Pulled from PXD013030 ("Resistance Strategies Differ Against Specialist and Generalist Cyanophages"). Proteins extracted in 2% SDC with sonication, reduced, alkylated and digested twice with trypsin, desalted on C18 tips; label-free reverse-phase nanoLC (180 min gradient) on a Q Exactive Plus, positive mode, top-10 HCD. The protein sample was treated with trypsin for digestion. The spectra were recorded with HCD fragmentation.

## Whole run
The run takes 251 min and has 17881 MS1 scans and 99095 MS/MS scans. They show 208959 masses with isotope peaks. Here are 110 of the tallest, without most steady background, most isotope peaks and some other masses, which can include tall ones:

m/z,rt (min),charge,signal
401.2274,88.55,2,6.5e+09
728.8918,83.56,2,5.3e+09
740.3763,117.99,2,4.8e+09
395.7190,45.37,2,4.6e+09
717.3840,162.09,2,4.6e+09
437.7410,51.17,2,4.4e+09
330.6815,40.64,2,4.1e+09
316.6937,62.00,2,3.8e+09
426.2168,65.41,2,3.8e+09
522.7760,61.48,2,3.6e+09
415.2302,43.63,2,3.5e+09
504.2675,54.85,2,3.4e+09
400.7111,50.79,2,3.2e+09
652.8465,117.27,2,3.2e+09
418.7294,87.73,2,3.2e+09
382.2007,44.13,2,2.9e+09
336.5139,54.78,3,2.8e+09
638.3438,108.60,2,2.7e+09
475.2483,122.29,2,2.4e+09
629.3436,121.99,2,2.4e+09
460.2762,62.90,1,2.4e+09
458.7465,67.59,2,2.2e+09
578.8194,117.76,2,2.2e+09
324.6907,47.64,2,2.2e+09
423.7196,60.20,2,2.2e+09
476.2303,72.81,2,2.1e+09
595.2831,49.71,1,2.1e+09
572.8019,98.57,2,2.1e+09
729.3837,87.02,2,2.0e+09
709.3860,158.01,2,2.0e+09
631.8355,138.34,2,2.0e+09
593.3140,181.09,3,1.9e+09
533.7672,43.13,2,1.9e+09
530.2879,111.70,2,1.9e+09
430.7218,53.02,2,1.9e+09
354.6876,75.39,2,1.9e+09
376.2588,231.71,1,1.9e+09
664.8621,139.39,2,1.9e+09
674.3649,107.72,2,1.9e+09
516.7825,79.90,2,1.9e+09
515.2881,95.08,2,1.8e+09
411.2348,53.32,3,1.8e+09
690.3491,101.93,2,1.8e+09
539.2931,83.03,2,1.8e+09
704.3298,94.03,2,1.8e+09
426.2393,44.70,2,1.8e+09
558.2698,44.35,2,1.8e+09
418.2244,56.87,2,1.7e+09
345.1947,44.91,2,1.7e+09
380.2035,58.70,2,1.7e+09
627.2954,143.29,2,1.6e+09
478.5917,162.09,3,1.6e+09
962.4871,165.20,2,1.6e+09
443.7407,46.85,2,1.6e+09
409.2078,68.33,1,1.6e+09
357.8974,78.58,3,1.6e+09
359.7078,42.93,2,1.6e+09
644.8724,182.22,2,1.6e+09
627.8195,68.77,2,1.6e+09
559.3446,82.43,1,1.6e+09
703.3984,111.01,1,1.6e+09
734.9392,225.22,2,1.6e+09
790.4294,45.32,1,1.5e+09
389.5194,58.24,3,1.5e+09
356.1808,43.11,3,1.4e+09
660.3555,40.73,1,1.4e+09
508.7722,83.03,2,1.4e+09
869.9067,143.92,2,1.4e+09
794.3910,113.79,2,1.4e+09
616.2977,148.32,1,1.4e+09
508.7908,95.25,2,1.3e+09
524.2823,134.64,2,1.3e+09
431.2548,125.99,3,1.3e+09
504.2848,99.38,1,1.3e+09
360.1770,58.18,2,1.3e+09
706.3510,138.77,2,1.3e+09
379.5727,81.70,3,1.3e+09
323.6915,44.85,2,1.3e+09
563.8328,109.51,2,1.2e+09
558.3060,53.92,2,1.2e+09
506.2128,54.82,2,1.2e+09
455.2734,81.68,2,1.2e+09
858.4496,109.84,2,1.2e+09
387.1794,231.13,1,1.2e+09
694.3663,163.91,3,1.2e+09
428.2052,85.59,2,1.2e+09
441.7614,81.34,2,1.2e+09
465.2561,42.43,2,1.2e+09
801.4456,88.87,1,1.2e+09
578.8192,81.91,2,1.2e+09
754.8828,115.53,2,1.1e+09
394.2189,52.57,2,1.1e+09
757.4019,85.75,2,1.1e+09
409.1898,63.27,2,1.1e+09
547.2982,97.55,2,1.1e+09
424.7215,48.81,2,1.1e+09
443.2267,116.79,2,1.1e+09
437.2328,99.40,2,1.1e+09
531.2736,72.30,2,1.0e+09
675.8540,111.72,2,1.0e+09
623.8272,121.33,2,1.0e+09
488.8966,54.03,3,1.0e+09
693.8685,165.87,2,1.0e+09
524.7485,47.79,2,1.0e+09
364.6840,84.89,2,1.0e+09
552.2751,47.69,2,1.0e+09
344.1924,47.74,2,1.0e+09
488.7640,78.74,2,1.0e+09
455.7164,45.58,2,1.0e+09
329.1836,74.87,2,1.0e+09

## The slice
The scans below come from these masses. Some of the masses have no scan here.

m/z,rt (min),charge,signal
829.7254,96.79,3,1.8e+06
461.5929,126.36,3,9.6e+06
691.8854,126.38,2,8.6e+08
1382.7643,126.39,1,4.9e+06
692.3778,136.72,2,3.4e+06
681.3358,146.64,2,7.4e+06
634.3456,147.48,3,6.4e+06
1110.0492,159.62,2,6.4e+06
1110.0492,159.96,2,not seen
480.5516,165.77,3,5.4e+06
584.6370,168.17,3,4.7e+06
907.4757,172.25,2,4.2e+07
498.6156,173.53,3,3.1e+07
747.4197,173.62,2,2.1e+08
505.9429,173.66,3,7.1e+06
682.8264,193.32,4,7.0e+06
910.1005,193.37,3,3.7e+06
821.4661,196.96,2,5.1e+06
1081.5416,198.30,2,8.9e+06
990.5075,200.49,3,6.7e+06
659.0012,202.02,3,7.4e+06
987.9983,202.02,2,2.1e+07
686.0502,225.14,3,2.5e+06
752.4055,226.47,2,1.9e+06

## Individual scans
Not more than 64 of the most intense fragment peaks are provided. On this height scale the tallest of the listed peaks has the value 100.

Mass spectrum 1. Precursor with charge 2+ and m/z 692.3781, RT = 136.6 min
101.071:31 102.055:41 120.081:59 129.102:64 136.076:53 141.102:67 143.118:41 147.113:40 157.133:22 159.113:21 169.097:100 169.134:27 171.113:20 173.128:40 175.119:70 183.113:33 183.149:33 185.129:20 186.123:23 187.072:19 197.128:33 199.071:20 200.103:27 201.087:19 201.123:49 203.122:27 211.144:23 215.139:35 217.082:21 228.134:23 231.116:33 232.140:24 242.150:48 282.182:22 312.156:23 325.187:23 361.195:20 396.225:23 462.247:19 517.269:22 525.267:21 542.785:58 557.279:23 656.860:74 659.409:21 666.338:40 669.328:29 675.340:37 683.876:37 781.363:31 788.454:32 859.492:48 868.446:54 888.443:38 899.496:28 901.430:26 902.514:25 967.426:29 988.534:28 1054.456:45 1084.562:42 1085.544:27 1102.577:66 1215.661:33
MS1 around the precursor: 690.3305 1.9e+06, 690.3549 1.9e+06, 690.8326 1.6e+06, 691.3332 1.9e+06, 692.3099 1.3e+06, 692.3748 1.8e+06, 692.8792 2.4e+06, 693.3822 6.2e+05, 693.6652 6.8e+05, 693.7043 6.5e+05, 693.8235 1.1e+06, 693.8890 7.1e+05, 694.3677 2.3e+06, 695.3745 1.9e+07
Best hit: APLNQ[Deamidated]AEIQASIK (98%)
What each peak is: 169.097 b2, 656.860 y12++, 141.102 a2, 1102.577 y10, 129.102 y1-H2O, 542.785 y10-H2O++, 859.492 y8, 1084.562 y10-H2O, 102.055 imm(E), 147.113 y1, 1215.661 y11, 788.454 y7, 101.071 imm(Q), 988.534 y9, 1085.544 y10-NH3, 396.225 b4, 325.187 PLN internal, 282.182 b3, 525.267 b5, 659.409 y6

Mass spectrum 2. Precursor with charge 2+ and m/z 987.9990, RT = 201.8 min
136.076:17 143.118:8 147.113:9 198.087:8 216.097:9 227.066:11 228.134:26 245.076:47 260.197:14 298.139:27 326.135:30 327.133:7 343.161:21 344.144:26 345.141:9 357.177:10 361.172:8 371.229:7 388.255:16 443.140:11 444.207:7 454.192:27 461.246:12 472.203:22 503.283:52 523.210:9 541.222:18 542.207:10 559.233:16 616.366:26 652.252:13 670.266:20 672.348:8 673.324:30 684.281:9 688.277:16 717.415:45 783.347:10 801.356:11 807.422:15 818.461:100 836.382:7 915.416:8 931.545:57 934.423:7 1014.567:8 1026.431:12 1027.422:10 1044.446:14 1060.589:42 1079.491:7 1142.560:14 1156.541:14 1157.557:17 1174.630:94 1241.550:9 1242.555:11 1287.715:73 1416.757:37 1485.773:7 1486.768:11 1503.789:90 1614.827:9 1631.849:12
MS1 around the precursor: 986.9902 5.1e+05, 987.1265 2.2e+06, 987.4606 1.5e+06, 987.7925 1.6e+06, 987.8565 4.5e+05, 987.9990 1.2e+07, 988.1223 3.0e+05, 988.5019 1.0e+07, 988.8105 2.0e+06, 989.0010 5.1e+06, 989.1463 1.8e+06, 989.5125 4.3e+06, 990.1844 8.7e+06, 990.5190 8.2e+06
Best hit: EDVQSELNEITTLDQLK (99%)
What each peak is: 818.461 y7, 1174.630 y10, 1503.789 y13, 1287.715 y11, 931.545 y8, 503.283 y4, 245.076 b2, 717.415 y6, 1060.589 y9, 1416.757 y12, 326.135 b3-H2O, 454.192 b4-H2O, 616.366 y5, 344.144 b3, 228.134 VQ internal, 472.203 b4, 343.161 DVQ internal, 670.266 b6-H2O, 541.222 b5-H2O, 559.233 b5, 688.277 b6, 388.255 y3, 807.422 y14-H2O++, 1044.446 b9, 260.197 y2, 1026.431 b9-H2O, 1631.849 y14, 801.356 b7, 1486.768 y13-NH3, 227.066 b2-H2O, 1242.555 b11-NH3 13C, 783.347 b7-H2O, 542.207 b5-NH3, 1027.422 b9-NH3, 357.177 ELN internal, 1614.827 y14-NH3, 345.141 QSE internal, 147.113 y1, 1241.550 b11-NH3, 216.097 QS internal, 198.087 QS-H2O internal, 444.207 a4, 1485.773 y13-H2O, 371.229 y3-NH3

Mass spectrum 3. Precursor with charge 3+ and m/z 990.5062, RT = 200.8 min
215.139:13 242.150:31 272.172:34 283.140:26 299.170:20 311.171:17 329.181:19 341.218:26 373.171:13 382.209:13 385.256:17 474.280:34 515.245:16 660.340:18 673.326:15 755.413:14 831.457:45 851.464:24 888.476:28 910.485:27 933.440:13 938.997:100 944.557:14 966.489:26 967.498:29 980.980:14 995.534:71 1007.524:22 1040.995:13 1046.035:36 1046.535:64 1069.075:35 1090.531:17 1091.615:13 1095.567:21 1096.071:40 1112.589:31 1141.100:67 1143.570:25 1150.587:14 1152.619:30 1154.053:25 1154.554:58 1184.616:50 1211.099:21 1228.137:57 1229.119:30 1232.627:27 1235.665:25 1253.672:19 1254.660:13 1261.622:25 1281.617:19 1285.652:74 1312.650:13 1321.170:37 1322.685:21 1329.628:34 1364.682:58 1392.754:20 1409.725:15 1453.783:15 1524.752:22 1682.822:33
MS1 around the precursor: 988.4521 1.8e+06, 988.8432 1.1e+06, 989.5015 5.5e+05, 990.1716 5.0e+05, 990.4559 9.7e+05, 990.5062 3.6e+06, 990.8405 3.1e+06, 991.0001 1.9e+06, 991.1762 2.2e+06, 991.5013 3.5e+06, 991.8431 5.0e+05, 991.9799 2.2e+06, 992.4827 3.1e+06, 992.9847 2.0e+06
Best hit: AAVSADSSGSFIGGGELASLK[Carbamidomethyl]SFIADGNKR (70%); alternatively another sequence or form (30%)
What each peak is: 938.997 y18++, 1285.652 y25++, 995.534 y19++, 1141.100 y22++, 1364.682 y27++, 1228.137 y24++, 1184.616 y23++, 1321.170 y26++, 1069.075 y20++, 474.280 y4, 1112.589 y21++, 242.150 b3, 910.485 y17++, 1007.524 y9, 1392.754 y12, 329.181 b4, 660.340 y6, 311.171 b4-H2O, 1090.531 b23-NH3++, 515.245 b6, 755.413 y7-H2O, 382.209 b5-H2O, 373.171 VSAD internal, 1312.650 y26-NH3++

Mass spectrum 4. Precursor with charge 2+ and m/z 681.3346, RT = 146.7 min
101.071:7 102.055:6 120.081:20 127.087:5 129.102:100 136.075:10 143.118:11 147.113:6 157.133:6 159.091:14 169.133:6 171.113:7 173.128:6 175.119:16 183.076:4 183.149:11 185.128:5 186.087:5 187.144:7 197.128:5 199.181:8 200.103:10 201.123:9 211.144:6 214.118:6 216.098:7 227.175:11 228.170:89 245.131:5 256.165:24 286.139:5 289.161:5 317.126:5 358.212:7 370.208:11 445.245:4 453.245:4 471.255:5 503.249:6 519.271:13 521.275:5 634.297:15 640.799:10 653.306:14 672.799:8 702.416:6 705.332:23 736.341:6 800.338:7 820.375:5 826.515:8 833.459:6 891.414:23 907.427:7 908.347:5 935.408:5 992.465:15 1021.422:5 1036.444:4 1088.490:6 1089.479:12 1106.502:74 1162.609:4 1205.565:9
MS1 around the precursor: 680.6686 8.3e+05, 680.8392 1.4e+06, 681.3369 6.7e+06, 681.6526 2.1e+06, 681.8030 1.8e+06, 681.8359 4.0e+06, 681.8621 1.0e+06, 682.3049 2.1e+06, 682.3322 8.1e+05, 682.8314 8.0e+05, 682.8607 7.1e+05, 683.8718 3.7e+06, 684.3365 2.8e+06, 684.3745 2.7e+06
Best hit: [Carbamidomethyl]-VVNTWADMVNR (70%); alternatively another sequence or form (30%)
What each peak is: 129.102 a1, 228.170 a2, 1106.502 y9, 256.165 b2, 891.414 y7, 705.332 y6, 175.119 y1, 634.297 y5, 992.465 y8, 159.091 imm(W), 519.271 y4, 1089.479 y9-NH3, 370.208 b3, 1205.565 y10, 216.098 NT internal, 1088.490 y9-H2O, 214.118 VN internal, 471.255 b4, 289.161 y2, 453.245 b4-H2O

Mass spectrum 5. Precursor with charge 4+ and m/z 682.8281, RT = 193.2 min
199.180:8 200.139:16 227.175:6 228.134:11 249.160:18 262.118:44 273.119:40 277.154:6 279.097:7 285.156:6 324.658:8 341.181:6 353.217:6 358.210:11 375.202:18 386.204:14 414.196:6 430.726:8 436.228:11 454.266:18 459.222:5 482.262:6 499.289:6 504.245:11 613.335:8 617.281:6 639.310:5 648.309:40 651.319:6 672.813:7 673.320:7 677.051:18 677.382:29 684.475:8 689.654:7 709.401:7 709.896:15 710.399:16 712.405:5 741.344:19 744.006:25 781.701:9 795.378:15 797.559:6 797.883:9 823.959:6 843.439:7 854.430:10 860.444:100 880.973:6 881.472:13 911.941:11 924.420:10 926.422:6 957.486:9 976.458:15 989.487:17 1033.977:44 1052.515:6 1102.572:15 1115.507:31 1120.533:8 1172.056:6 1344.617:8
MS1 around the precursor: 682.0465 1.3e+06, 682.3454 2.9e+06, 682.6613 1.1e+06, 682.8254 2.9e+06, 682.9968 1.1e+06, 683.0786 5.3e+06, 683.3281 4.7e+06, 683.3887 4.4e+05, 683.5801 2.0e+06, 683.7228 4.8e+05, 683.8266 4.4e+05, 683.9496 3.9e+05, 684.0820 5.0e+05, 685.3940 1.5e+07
Best hit: TGNLLYDEDLLHYEKEFPDNFR (99%)
What each peak is: 262.118 NF internal, 1033.977 y16++, 648.309 y5, 273.119 b3, 1115.507 y17++, 744.006 y17+++, 741.344 y11++, 249.160 LY-CO internal, 200.139 NL-CO internal, 795.378 y6, 976.458 y15++, 386.204 b4, 911.941 y14++, 358.210 a4, 228.134 NL internal, 436.228 y3, 924.420 y7, 854.430 y13++, 781.701 y18+++, 797.883 y12++, 199.180 LL-CO internal, 324.658 y5++, 1344.617 y10, 673.320 y10++ 13C, 689.654 y16+++, 672.813 y10++, 279.097 YD internal, 285.156 GNL internal, 1172.056 y18++, 227.175 LL internal, 499.289 b5, 277.154 LY internal, 1052.515 y8, 482.262 b5-NH3

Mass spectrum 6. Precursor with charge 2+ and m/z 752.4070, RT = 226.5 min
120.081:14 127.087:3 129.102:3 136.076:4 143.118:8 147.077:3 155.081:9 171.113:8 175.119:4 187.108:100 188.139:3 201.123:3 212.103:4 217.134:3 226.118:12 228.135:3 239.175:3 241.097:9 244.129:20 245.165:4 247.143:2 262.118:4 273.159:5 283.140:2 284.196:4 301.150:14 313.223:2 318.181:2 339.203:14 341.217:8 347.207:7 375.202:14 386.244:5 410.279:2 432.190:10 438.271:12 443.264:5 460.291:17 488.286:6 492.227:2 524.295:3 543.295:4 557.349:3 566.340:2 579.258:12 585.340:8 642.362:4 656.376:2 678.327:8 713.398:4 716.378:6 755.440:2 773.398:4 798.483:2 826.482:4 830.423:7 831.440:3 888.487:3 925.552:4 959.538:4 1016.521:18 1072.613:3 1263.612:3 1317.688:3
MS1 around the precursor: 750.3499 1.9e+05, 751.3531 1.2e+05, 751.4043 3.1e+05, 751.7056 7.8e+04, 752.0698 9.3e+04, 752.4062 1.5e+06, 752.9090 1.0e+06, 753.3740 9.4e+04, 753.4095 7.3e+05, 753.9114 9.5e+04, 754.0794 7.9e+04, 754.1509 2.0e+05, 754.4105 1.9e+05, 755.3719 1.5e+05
Best hit: GILGFPQIVFMGGPA (99%)
What each peak is: 187.108 y2, 244.129 y3, 1016.521 y10, 460.291 a5, 120.081 imm(F), 301.150 y4, 339.203 PQI internal, 579.258 y6, 226.118 y3-H2O, 438.271 PQIV internal, 432.190 y5, 155.081 GP internal, 678.327 y7, 171.113 b2, 143.118 a2, 585.340 b6, 341.217 b4, 488.286 b5, 716.378 PQIVFM internal, 212.103 GGP internal, 925.552 b9, 284.196 b3, 713.398 b7, 826.482 b8, 127.087 GP-CO internal, 1072.613 b10, 1317.688 b13, 318.181 LGF internal, 798.483 a8, 247.143 VF internal, 283.140 y4-H2O, 313.223 a4

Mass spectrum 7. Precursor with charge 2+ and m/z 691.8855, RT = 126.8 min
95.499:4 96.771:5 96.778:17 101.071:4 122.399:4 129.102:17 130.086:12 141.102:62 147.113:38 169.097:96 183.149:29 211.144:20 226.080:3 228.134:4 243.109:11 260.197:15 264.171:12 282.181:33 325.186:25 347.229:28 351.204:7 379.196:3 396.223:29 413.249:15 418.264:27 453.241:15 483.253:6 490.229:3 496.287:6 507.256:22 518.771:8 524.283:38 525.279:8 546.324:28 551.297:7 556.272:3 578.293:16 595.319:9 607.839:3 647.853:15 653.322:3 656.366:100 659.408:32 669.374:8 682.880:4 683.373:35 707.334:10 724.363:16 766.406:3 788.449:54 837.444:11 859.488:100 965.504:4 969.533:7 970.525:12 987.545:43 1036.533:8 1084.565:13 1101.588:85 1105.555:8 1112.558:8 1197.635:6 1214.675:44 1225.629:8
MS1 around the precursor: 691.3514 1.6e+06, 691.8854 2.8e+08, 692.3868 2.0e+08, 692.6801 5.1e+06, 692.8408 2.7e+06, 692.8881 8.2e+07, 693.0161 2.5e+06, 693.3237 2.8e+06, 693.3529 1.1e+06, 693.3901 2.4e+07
Relative to scan 1, this peptide measures about 0.99 Da lighter. Recurring here: that scan's b2, b3, b4, y1, y6, y7 and y8. Shifted by that mass, divided by the ion's charge: that scan's b5 to 524.283, y9 to 987.545, y10 to 1101.588, y11 to 1214.675, y12++ to 656.366.
Best hit: APLNQAEIQASIK (99%)
What each peak is: 859.488 y8, 656.366 y12++, 169.097 b2, 1101.588 y10, 141.102 a2, 788.449 y7, 1214.675 y11, 987.545 y9, 147.113 y1, 524.283 b5, 683.373 precursor-NH3++, 282.181 b3, 659.408 y6, 183.149 PL-CO internal, 396.223 b4, 546.324 y5, 347.229 y3, 418.264 y4, 325.186 PLN internal, 507.256 b5-NH3, 211.144 PL internal, 129.102 y1-H2O, 578.293 b6-NH3, 724.363 b7, 647.853 y12-NH3++, 453.241 PLNQ internal, 260.197 y2, 1084.565 y10-NH3, 970.525 y9-NH3, 130.086 y1-NH3, 264.171 b3-H2O, 243.109 NQ internal, 837.444 b8, 707.334 b7-NH3, 595.319 b6, 1105.555 b11-H2O, 1036.533 b10, 969.533 y9-H2O, 551.297 y10++, 496.287 a5, 1197.635 y11-NH3, 682.880 precursor-H2O++, 228.134 LN internal, 965.504 b9, 101.071 imm(Q), 653.322 PLNQAE internal, 607.839 y11++, 379.196 b4-NH3

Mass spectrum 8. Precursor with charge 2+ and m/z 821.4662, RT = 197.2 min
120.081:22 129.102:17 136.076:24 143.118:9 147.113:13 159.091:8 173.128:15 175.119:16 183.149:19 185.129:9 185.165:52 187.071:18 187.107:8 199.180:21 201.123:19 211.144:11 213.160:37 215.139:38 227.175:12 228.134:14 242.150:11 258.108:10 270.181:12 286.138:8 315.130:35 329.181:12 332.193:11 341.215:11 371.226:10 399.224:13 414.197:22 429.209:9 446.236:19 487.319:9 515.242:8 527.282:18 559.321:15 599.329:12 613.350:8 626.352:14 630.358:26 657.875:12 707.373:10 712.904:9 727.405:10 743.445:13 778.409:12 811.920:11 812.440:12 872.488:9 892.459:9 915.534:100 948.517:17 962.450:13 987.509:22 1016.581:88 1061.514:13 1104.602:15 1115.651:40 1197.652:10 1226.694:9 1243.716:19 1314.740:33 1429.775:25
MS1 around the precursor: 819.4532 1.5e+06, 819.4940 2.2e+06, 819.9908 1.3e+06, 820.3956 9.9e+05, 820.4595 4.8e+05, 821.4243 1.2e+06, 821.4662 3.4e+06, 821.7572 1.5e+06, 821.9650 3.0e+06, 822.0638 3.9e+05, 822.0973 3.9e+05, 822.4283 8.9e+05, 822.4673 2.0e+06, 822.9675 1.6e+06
Best hit: LVGEQVTPSMLNLLK (99%)
What each peak is: 915.534 y8, 1016.581 y9, 185.165 a2, 1115.651 y10, 213.160 b2, 315.130 GEQ internal, 1429.775 y13, 414.197 VGEQ internal, 1243.716 y11, 527.282 b5, 129.102 y1-H2O, 626.352 b6, 399.224 b4, 147.113 y1, 329.181 QVT internal, 270.181 b3, 727.405 b7, 371.226 a4, 487.319 y4, 613.350 y11-H2O++, 286.138 VGE internal

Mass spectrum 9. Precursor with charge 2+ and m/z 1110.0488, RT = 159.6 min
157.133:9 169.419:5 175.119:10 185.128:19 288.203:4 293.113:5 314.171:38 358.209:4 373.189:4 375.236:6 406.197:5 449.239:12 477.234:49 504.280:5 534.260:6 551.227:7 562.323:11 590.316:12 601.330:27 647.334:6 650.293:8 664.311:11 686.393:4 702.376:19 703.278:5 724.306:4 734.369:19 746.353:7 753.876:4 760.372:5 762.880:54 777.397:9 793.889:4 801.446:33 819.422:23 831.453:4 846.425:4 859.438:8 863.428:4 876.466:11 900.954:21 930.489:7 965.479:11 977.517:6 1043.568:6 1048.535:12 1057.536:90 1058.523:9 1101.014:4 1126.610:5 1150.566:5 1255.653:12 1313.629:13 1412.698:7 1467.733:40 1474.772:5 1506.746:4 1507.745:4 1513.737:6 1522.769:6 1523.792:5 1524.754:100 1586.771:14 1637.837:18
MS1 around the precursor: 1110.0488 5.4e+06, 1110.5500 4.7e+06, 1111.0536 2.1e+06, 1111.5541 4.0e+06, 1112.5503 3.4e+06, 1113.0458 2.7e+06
Best hit: none found

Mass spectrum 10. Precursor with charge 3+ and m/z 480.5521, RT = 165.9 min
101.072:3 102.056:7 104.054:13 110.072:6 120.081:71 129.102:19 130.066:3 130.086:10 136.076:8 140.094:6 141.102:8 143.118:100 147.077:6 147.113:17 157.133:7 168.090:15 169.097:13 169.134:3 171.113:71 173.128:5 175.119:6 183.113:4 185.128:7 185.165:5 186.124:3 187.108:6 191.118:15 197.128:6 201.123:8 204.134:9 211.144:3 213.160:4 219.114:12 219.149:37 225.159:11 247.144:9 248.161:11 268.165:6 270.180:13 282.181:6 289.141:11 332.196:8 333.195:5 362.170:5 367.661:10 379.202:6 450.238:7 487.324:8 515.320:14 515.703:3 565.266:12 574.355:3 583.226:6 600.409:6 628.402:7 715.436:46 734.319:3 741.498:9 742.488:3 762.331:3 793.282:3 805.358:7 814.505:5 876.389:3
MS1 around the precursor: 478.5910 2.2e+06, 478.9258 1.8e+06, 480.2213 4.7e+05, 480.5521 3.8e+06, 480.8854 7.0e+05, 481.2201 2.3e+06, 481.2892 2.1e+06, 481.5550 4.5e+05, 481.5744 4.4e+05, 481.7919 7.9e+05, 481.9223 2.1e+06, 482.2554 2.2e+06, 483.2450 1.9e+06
Best hit: no confident match

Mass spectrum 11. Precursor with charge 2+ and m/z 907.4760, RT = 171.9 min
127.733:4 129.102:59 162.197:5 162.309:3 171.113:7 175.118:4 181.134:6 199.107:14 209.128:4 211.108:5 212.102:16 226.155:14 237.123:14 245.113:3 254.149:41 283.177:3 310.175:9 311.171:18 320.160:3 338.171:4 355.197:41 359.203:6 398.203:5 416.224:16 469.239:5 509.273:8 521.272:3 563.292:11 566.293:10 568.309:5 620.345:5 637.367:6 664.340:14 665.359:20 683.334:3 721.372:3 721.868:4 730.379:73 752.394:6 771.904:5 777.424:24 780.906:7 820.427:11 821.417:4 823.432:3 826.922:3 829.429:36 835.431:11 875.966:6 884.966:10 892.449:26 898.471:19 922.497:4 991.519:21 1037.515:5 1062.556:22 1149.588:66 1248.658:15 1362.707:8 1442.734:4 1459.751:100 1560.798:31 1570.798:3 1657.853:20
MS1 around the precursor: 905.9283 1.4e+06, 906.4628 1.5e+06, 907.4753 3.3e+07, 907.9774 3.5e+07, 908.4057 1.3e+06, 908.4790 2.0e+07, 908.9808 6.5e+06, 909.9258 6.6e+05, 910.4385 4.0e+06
Best hit: [Carbamidomethyl]-VPTPNVSAVDLTFGPSR (80%); alternatively another sequence or form (20%)
What each peak is: 1459.751 y14, 730.379 y14++, 1149.588 y11, 129.102 a1, 355.197 b3, 254.149 b2, 829.429 y16++, 1560.798 y15, 892.449 y8, 777.424 y7, 1062.556 y10, 991.519 y9, 1657.853 y16, 665.359 b6, 898.471 precursor-H2O++, 311.171 PNV internal, 416.224 y4, 212.102 PN internal, 1248.658 y12, 226.155 a2, 664.340 y6, 199.107 PT internal, 563.292 y5, 820.427 y16-H2O++, 566.293 b5, 1362.707 y13, 509.273 PTPNV internal, 780.906 y15++, 171.113 AV internal, 637.367 a6, 359.203 y3, 752.394 b7, 469.239 PNVSA internal, 398.203 PNVS internal, 568.309 PNVSAV internal, 771.904 y15-H2O++, 1037.515 b10, 922.497 b9, 721.868 y14-NH3++, 1442.734 y14-NH3, 175.118 y1, 721.372 y14-H2O++, 823.432 b8

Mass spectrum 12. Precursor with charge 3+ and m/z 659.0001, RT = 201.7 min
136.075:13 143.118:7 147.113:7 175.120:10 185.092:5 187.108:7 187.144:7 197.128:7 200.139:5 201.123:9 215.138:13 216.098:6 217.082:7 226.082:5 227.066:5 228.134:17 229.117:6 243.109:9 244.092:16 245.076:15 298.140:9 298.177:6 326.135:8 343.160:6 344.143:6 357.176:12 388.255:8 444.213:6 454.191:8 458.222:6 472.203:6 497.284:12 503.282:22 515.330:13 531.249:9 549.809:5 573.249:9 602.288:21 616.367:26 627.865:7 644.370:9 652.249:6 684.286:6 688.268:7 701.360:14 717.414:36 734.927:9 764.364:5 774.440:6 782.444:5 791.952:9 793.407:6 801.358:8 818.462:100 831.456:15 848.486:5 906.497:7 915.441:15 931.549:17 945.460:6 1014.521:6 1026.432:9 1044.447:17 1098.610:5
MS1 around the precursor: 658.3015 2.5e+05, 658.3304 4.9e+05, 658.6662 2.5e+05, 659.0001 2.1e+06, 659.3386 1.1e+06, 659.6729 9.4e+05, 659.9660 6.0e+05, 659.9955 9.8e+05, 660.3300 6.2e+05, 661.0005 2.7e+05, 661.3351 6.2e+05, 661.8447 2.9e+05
Same neutral mass as scan 2, in a different charge state and at about the same time. The peaks in common include scan 2's b9, y1, y3, y4, y5, y6, y7 and y8.
Best hit: EDVQSELNEITTLDQLK (99%)
What each peak is: 818.462 y7, 717.414 y6, 616.367 y5, 503.282 y4, 228.134 VQ internal, 931.549 y8, 1044.447 b9, 244.092 NE internal, 245.076 b2, 215.138 IT internal, 357.176 ELN internal, 1026.432 b9-H2O, 201.123 LD-CO internal, 326.135 b3-H2O, 388.255 y3, 801.358 b7, 454.191 b4-H2O, 197.128 IT-H2O internal, 217.082 a2, 147.113 y1, 187.144 IT-CO internal, 472.203 b4, 344.143 b3, 229.117 LD internal, 216.098 QS internal, 343.160 DVQ internal, 458.222 QSEL internal, 227.066 b2-H2O, 200.139 VQ-CO internal, 226.082 NE-H2O internal

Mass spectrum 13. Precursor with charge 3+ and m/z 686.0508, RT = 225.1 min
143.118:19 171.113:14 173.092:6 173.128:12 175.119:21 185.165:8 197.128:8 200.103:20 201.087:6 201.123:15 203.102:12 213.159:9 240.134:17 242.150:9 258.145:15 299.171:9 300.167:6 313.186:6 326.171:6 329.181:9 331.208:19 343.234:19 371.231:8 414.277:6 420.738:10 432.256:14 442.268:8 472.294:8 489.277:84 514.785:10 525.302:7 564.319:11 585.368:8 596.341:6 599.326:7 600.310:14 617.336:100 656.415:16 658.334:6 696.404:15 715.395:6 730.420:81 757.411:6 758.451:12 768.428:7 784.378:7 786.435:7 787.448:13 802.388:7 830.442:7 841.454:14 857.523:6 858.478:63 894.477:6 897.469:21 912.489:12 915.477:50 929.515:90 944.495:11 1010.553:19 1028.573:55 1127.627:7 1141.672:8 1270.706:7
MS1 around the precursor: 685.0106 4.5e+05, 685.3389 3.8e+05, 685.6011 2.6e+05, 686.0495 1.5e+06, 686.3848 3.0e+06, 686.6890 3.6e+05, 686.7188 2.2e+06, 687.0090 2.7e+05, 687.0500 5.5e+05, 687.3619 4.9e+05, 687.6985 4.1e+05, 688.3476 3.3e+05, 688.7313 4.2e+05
Best hit: LSGIATATAELVAQLQGTGVR (99%)
What each peak is: 617.336 y6, 929.515 y9, 489.277 y5, 730.420 y7, 858.478 y8, 1028.573 precursor++, 915.477 b10, 897.469 b10-H2O, 175.119 y1, 200.103 AQ internal, 331.208 y3, 343.234 a4, 143.118 GI-CO internal, 1010.553 b11-H2O, 240.134 b3-H2O, 201.123 b2, 258.145 b3, 841.454 y8-NH3, 600.310 y6-NH3, 432.256 y4, 171.113 GI internal, 912.489 y9-NH3, 173.128 a2, 420.738 y8-H2O++, 242.150 QL internal, 299.171 VAQ internal, 213.159 LV internal, 329.181 SGIA internal, 185.165 LV-CO internal, 1141.672 y11, 371.231 b4, 442.268 b5, 599.326 y6-H2O, 786.435 b9, 768.428 b9-H2O, 1270.706 y12, 525.302 b6-H2O, 1127.627 b12, 201.087 AE internal, 173.092 AT internal, 313.186 AQL internal, 715.395 b8, 596.341 b7-H2O, 300.167 y6-H2O++

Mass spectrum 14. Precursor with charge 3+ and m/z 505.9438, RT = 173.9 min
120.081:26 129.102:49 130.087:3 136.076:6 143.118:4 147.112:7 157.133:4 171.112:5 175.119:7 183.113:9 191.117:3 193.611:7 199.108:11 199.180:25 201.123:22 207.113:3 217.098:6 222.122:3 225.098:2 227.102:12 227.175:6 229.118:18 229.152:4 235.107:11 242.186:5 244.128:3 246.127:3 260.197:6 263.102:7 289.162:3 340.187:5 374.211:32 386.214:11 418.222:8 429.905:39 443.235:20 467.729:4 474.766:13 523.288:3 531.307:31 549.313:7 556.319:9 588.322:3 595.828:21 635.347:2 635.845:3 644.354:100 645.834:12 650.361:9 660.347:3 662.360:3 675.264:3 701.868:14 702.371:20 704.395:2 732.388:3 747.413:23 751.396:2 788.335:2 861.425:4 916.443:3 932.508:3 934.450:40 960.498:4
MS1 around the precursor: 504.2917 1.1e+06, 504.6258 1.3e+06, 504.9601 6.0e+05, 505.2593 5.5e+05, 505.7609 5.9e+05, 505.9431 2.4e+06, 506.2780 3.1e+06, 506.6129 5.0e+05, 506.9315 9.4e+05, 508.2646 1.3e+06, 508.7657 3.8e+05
Best hit: unknown

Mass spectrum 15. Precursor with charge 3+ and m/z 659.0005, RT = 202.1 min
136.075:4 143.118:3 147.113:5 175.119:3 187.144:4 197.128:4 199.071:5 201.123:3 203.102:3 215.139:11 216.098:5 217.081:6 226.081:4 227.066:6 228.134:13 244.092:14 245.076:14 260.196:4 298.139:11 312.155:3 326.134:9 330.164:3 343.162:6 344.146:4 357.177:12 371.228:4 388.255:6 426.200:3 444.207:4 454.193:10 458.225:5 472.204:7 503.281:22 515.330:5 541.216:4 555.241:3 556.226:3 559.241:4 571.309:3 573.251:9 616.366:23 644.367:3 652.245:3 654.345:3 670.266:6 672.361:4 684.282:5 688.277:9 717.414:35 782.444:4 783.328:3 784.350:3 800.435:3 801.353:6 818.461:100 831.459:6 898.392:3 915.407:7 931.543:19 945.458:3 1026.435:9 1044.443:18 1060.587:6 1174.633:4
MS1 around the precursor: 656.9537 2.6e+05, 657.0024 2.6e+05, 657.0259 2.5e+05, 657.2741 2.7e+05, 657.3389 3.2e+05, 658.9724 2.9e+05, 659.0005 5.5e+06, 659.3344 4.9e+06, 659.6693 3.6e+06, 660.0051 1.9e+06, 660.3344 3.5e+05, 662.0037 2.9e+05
Same precursor as scan 12 and at about the same time. Recurring here: scan 12's b9, y1, y3, y4, y5, y6, y7 and y8.
Best hit: EDVQSELNEITTLDQLK (99%)
What each peak is: 818.461 y7, 717.414 y6, 616.366 y5, 503.281 y4, 931.543 y8, 1044.443 b9, 244.092 NE internal, 245.076 b2, 228.134 VQ internal, 357.177 ELN internal, 215.139 IT internal, 454.193 b4-H2O, 688.277 b6, 1026.435 b9-H2O, 326.134 b3-H2O, 472.204 b4, 915.407 b8, 670.266 b6-H2O, 227.066 b2-H2O, 217.081 a2, 1060.587 y9, 343.162 DVQ internal, 388.255 y3, 147.113 y1, 458.225 QSEL internal, 216.098 QS internal, 226.081 NE-H2O internal, 344.146 b3, 197.128 IT-H2O internal, 260.196 y2, 187.144 IT-CO internal, 1174.633 y10, 371.228 y3-NH3, 444.207 a4, 559.241 b5, 644.367 y11++, 330.164 SEL internal, 203.102 TT internal, 312.155 SEL-H2O internal

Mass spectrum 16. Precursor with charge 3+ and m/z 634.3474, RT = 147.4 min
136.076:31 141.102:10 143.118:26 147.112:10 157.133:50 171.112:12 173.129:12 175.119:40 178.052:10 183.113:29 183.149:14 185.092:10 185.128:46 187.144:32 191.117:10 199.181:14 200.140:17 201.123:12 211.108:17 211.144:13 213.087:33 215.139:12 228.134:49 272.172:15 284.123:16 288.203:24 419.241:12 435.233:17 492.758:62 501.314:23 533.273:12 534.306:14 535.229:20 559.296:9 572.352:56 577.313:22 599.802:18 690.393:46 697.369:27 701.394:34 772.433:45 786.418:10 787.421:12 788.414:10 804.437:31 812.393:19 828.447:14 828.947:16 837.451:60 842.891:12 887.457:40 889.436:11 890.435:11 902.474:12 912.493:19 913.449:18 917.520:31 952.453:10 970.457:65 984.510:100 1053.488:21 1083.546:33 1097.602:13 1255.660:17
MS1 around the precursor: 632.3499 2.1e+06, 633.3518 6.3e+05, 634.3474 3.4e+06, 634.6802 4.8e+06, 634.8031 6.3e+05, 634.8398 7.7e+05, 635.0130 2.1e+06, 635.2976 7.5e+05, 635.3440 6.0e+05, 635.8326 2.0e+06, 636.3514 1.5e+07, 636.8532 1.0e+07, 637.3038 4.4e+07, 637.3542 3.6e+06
Best hit: INPLAHSALPDAEANVIR (99%)
What each peak is: 984.510 y9, 492.758 y9++, 837.451 y16++, 572.352 y5, 157.133 LA-CO internal, 228.134 b2, 185.128 LA internal, 772.433 y7, 175.119 y1, 887.457 y8, 701.394 y6, 213.087 PD internal, 917.520 b9, 804.437 b8, 288.203 y2, 501.314 y4, 577.313 PLAHSA internal, 211.108 b2-NH3, 1255.660 y12, 200.140 a2, 284.123 PDA internal, 828.947 y16-H2O++ 13C, 828.447 y16-H2O++, 183.149 PL-CO internal, 1097.602 y10, 211.144 PL internal, 419.241 PLAH internal, 786.418 b8-H2O, 185.092 PD-CO internal

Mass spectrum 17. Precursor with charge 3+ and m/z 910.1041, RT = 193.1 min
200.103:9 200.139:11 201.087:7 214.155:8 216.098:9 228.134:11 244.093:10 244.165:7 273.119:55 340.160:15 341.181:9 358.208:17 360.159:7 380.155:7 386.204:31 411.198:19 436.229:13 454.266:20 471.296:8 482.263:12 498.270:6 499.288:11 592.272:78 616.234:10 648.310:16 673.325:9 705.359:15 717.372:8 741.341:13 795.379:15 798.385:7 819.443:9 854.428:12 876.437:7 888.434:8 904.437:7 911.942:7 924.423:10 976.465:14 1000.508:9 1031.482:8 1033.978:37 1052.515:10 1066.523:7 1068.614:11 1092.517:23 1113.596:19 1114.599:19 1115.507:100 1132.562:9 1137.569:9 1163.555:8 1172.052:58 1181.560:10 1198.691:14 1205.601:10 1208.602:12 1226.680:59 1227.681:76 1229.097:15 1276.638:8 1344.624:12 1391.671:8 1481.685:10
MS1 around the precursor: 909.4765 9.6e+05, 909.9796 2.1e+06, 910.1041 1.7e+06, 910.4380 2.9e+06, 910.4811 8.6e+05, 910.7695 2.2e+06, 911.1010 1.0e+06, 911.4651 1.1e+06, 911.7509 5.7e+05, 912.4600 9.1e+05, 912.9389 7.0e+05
Same neutral mass as scan 5, at another charge and at about the same time. Recurring here: scan 5's y10, y11++, y13++, y14++, y15++, y16++, y17++ and y18++.
Best hit: TGNLLYDEDLLHYEKEFPDNFR (99%)
What each peak is: 1115.507 y17++, 1172.052 y18++, 273.119 b3, 1033.978 y16++, 386.204 b4, 358.208 a4, 648.310 y5, 795.379 y6, 976.465 y15++, 436.229 y3, 741.341 y11++, 1344.624 y10, 482.263 b5-NH3, 854.428 y13++, 499.288 b5, 200.139 NL-CO internal, 228.134 NL internal, 1481.685 y11, 1052.515 y8, 1181.560 y9, 924.423 y7, 1163.555 y9-H2O, 471.296 a5, 911.942 y14++, 360.159 FPD internal

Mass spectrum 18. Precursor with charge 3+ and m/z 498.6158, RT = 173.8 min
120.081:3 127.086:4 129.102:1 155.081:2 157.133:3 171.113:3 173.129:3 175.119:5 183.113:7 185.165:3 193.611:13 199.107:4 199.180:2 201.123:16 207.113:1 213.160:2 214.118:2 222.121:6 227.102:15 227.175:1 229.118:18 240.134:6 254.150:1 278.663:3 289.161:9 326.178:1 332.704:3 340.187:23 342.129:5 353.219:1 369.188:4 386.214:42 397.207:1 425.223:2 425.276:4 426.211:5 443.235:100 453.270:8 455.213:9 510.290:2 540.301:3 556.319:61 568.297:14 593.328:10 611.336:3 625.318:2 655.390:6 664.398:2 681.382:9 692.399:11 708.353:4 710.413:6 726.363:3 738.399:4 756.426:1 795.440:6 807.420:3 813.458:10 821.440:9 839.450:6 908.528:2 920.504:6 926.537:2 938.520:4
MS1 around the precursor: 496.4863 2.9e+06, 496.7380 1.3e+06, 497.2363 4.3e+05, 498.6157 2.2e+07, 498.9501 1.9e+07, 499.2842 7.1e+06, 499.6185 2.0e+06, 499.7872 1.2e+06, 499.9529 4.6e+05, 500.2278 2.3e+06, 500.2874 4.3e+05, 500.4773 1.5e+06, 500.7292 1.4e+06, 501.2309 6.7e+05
Best hit: IDPELIGTVIGPGGR (99%)
What each peak is: 443.235 y5, 556.319 y6, 386.214 y4, 340.187 PEL internal, 229.118 b2, 201.123 a2, 227.102 PE internal, 568.297 b5, 193.611 y4++, 813.458 y9, 681.382 b6, 821.440 b8-H2O, 289.161 y3, 455.213 b4, 453.270 PELI internal, 920.504 b9-H2O, 839.450 b8, 795.440 y9-H2O, 655.390 y7, 222.121 y5++, 175.119 y1, 342.129 DPE internal, 426.211 y5-NH3, 938.520 b9, 199.107 PE-CO internal, 127.086 GP-CO internal, 369.188 y4-NH3, 738.399 b7, 611.336 PELIGT internal, 278.663 y6++, 171.113 IG internal, 185.165 VI-CO internal, 540.301 a5, 213.160 VI internal, 155.081 GP internal, 510.290 PELIG internal, 908.528 y10-H2O, 926.537 y10, 199.180 LI-CO internal, 227.175 LI internal

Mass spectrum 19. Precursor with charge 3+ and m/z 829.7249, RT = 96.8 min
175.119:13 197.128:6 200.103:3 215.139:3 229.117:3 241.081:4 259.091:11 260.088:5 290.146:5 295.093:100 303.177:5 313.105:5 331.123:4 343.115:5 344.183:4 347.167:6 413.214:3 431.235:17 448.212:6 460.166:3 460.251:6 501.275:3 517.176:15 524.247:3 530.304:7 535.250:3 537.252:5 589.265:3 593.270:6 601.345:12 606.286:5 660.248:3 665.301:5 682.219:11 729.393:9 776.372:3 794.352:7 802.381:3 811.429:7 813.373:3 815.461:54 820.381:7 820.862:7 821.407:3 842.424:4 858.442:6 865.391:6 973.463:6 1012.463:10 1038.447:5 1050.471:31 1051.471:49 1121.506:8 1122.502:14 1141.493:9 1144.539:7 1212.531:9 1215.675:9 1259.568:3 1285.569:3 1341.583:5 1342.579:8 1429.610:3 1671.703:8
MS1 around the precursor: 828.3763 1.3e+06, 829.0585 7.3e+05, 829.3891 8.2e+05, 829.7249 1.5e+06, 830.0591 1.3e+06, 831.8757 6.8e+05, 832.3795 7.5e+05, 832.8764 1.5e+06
Best hit: LTELQQEQQQDGNDEQAVQQR isolated at M+2 (98%)
What each peak is: 431.235 y3, 175.119 y1, 601.345 y5, 729.393 y6, 530.304 y4, 1144.539 y10, 197.128 b2-H2O, 973.463 y8, 858.442 y7, 303.177 y2, 344.183 b3, 842.424 b7, 535.250 y9-H2O++, 1259.568 y11, 813.373 y14-H2O++, 215.139 b2

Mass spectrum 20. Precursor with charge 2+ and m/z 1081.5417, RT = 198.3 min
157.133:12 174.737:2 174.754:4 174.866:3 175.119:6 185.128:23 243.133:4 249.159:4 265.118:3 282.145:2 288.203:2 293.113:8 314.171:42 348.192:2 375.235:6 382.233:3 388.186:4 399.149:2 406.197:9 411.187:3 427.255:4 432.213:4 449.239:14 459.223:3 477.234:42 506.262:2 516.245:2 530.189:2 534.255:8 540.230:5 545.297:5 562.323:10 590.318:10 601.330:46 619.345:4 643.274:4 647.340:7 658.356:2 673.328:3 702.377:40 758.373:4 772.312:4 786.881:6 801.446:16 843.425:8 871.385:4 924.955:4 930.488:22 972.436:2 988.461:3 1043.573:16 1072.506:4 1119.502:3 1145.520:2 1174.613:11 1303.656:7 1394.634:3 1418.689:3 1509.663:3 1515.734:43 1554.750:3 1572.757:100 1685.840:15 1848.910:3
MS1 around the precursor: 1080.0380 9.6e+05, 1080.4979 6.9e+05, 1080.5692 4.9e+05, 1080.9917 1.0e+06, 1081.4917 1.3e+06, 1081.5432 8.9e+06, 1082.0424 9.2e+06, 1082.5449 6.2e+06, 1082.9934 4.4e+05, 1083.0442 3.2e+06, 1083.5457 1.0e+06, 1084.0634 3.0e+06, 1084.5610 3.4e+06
Best hit: ALEYIGPDEMLEVTPESIR (99%)
What each peak is: 1572.757 y14, 601.330 y5, 1515.734 y13, 314.171 b3, 477.234 b4, 702.377 y6, 185.128 b2, 930.488 y8, 801.446 y7, 1043.573 y9, 1685.840 y15, 449.239 a4, 157.133 a2, 1174.613 y10, 562.323 a5, 590.318 b5, 406.197 LEY internal, 843.425 y15++, 293.113 EY internal, 1303.656 y11, 647.340 b6, 786.881 y14++, 175.119 y1, 375.235 y3, 243.133 LE internal, 388.186 LEY-H2O internal, 924.955 y16++, 758.373 y13++, 619.345 a6, 1119.502 b10, 459.223 b4-H2O, 1418.689 y12, 1848.910 y16, 1554.750 y14-H2O, 988.461 b9, 265.118 EY-CO internal, 399.149 GPDE internal, 288.203 y2

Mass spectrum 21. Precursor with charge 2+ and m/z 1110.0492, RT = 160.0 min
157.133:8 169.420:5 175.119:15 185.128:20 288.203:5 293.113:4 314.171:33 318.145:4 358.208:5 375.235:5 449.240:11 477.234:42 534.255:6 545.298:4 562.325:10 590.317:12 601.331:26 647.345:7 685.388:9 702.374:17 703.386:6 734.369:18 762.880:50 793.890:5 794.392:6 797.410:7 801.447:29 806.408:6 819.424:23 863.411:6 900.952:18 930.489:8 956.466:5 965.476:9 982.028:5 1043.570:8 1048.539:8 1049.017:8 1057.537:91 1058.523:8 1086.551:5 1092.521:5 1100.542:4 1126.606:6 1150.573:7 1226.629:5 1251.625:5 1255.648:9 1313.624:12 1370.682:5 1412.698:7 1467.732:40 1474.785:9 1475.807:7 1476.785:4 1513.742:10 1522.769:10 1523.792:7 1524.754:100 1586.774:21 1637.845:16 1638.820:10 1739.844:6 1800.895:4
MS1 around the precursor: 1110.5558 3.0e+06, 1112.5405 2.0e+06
Best hit: no confident match

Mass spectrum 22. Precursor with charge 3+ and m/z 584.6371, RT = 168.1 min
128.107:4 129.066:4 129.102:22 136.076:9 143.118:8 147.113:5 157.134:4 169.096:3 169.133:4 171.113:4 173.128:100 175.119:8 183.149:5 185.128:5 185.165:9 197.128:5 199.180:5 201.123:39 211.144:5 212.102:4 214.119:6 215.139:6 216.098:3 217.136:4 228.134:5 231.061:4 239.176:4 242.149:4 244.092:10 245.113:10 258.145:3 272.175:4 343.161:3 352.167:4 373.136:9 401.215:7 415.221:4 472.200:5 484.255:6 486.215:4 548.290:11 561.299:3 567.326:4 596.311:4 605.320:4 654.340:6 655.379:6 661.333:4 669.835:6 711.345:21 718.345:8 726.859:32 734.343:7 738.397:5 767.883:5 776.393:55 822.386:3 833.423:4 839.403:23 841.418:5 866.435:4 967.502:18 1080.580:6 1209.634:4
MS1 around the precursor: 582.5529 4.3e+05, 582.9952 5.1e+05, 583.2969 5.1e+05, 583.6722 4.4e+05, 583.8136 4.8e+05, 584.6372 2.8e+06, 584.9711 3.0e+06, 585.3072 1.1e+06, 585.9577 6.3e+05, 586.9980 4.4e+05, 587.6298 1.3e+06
Best hit: SLVNEELKQYFRPE (99%)
What each peak is: 173.128 a2, 776.393 y12++, 201.123 b2, 726.859 y11++, 839.403 y6, 711.345 y5, 967.502 y7, 548.290 y4, 244.092 NE internal, 245.113 y2, 373.136 NEE internal, 136.076 imm(Y), 718.345 y11-NH3++, 401.215 y3, 669.835 y10++, 484.255 y7++, 1080.580 y8, 214.119 VN internal, 472.200 VNEE internal, 767.883 y12-NH3++, 596.311 y9-H2O++, 1209.634 y9, 661.333 y10-NH3++, 605.320 y9++, 822.386 y6-NH3, 343.161 VNE internal, 216.098 NE-CO internal

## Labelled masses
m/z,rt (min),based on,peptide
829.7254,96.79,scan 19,LTELQQEQQQDGNDEQAVQQR isolated at M+2
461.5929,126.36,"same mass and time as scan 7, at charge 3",APLNQAEIQASIK
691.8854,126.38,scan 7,APLNQAEIQASIK
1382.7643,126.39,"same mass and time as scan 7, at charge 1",APLNQAEIQASIK
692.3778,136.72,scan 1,APLNQ[Deamidated]AEIQASIK
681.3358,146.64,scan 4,[Carbamidomethyl]-VVNTWADMVNR (uncertain)
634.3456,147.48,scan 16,INPLAHSALPDAEANVIR
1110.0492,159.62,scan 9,not assigned
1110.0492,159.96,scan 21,not assigned
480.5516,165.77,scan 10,not assigned
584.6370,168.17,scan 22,SLVNEELKQYFRPE
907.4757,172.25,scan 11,[Carbamidomethyl]-VPTPNVSAVDLTFGPSR (uncertain)
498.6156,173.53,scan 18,IDPELIGTVIGPGGR
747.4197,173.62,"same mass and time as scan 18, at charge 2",IDPELIGTVIGPGGR
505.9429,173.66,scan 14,not assigned
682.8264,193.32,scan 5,TGNLLYDEDLLHYEKEFPDNFR
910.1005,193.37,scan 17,TGNLLYDEDLLHYEKEFPDNFR
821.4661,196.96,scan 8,LVGEQVTPSMLNLLK
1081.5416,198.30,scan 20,ALEYIGPDEMLEVTPESIR
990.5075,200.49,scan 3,AAVSADSSGSFIGGGELASLK[Carbamidomethyl]SFIADGNKR (uncertain)
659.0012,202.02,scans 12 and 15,EDVQSELNEITTLDQLK
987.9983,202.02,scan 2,EDVQSELNEITTLDQLK
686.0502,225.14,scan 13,LSGIATATAELVAQLQGTGVR
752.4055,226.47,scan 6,GILGFPQIVFMGGPA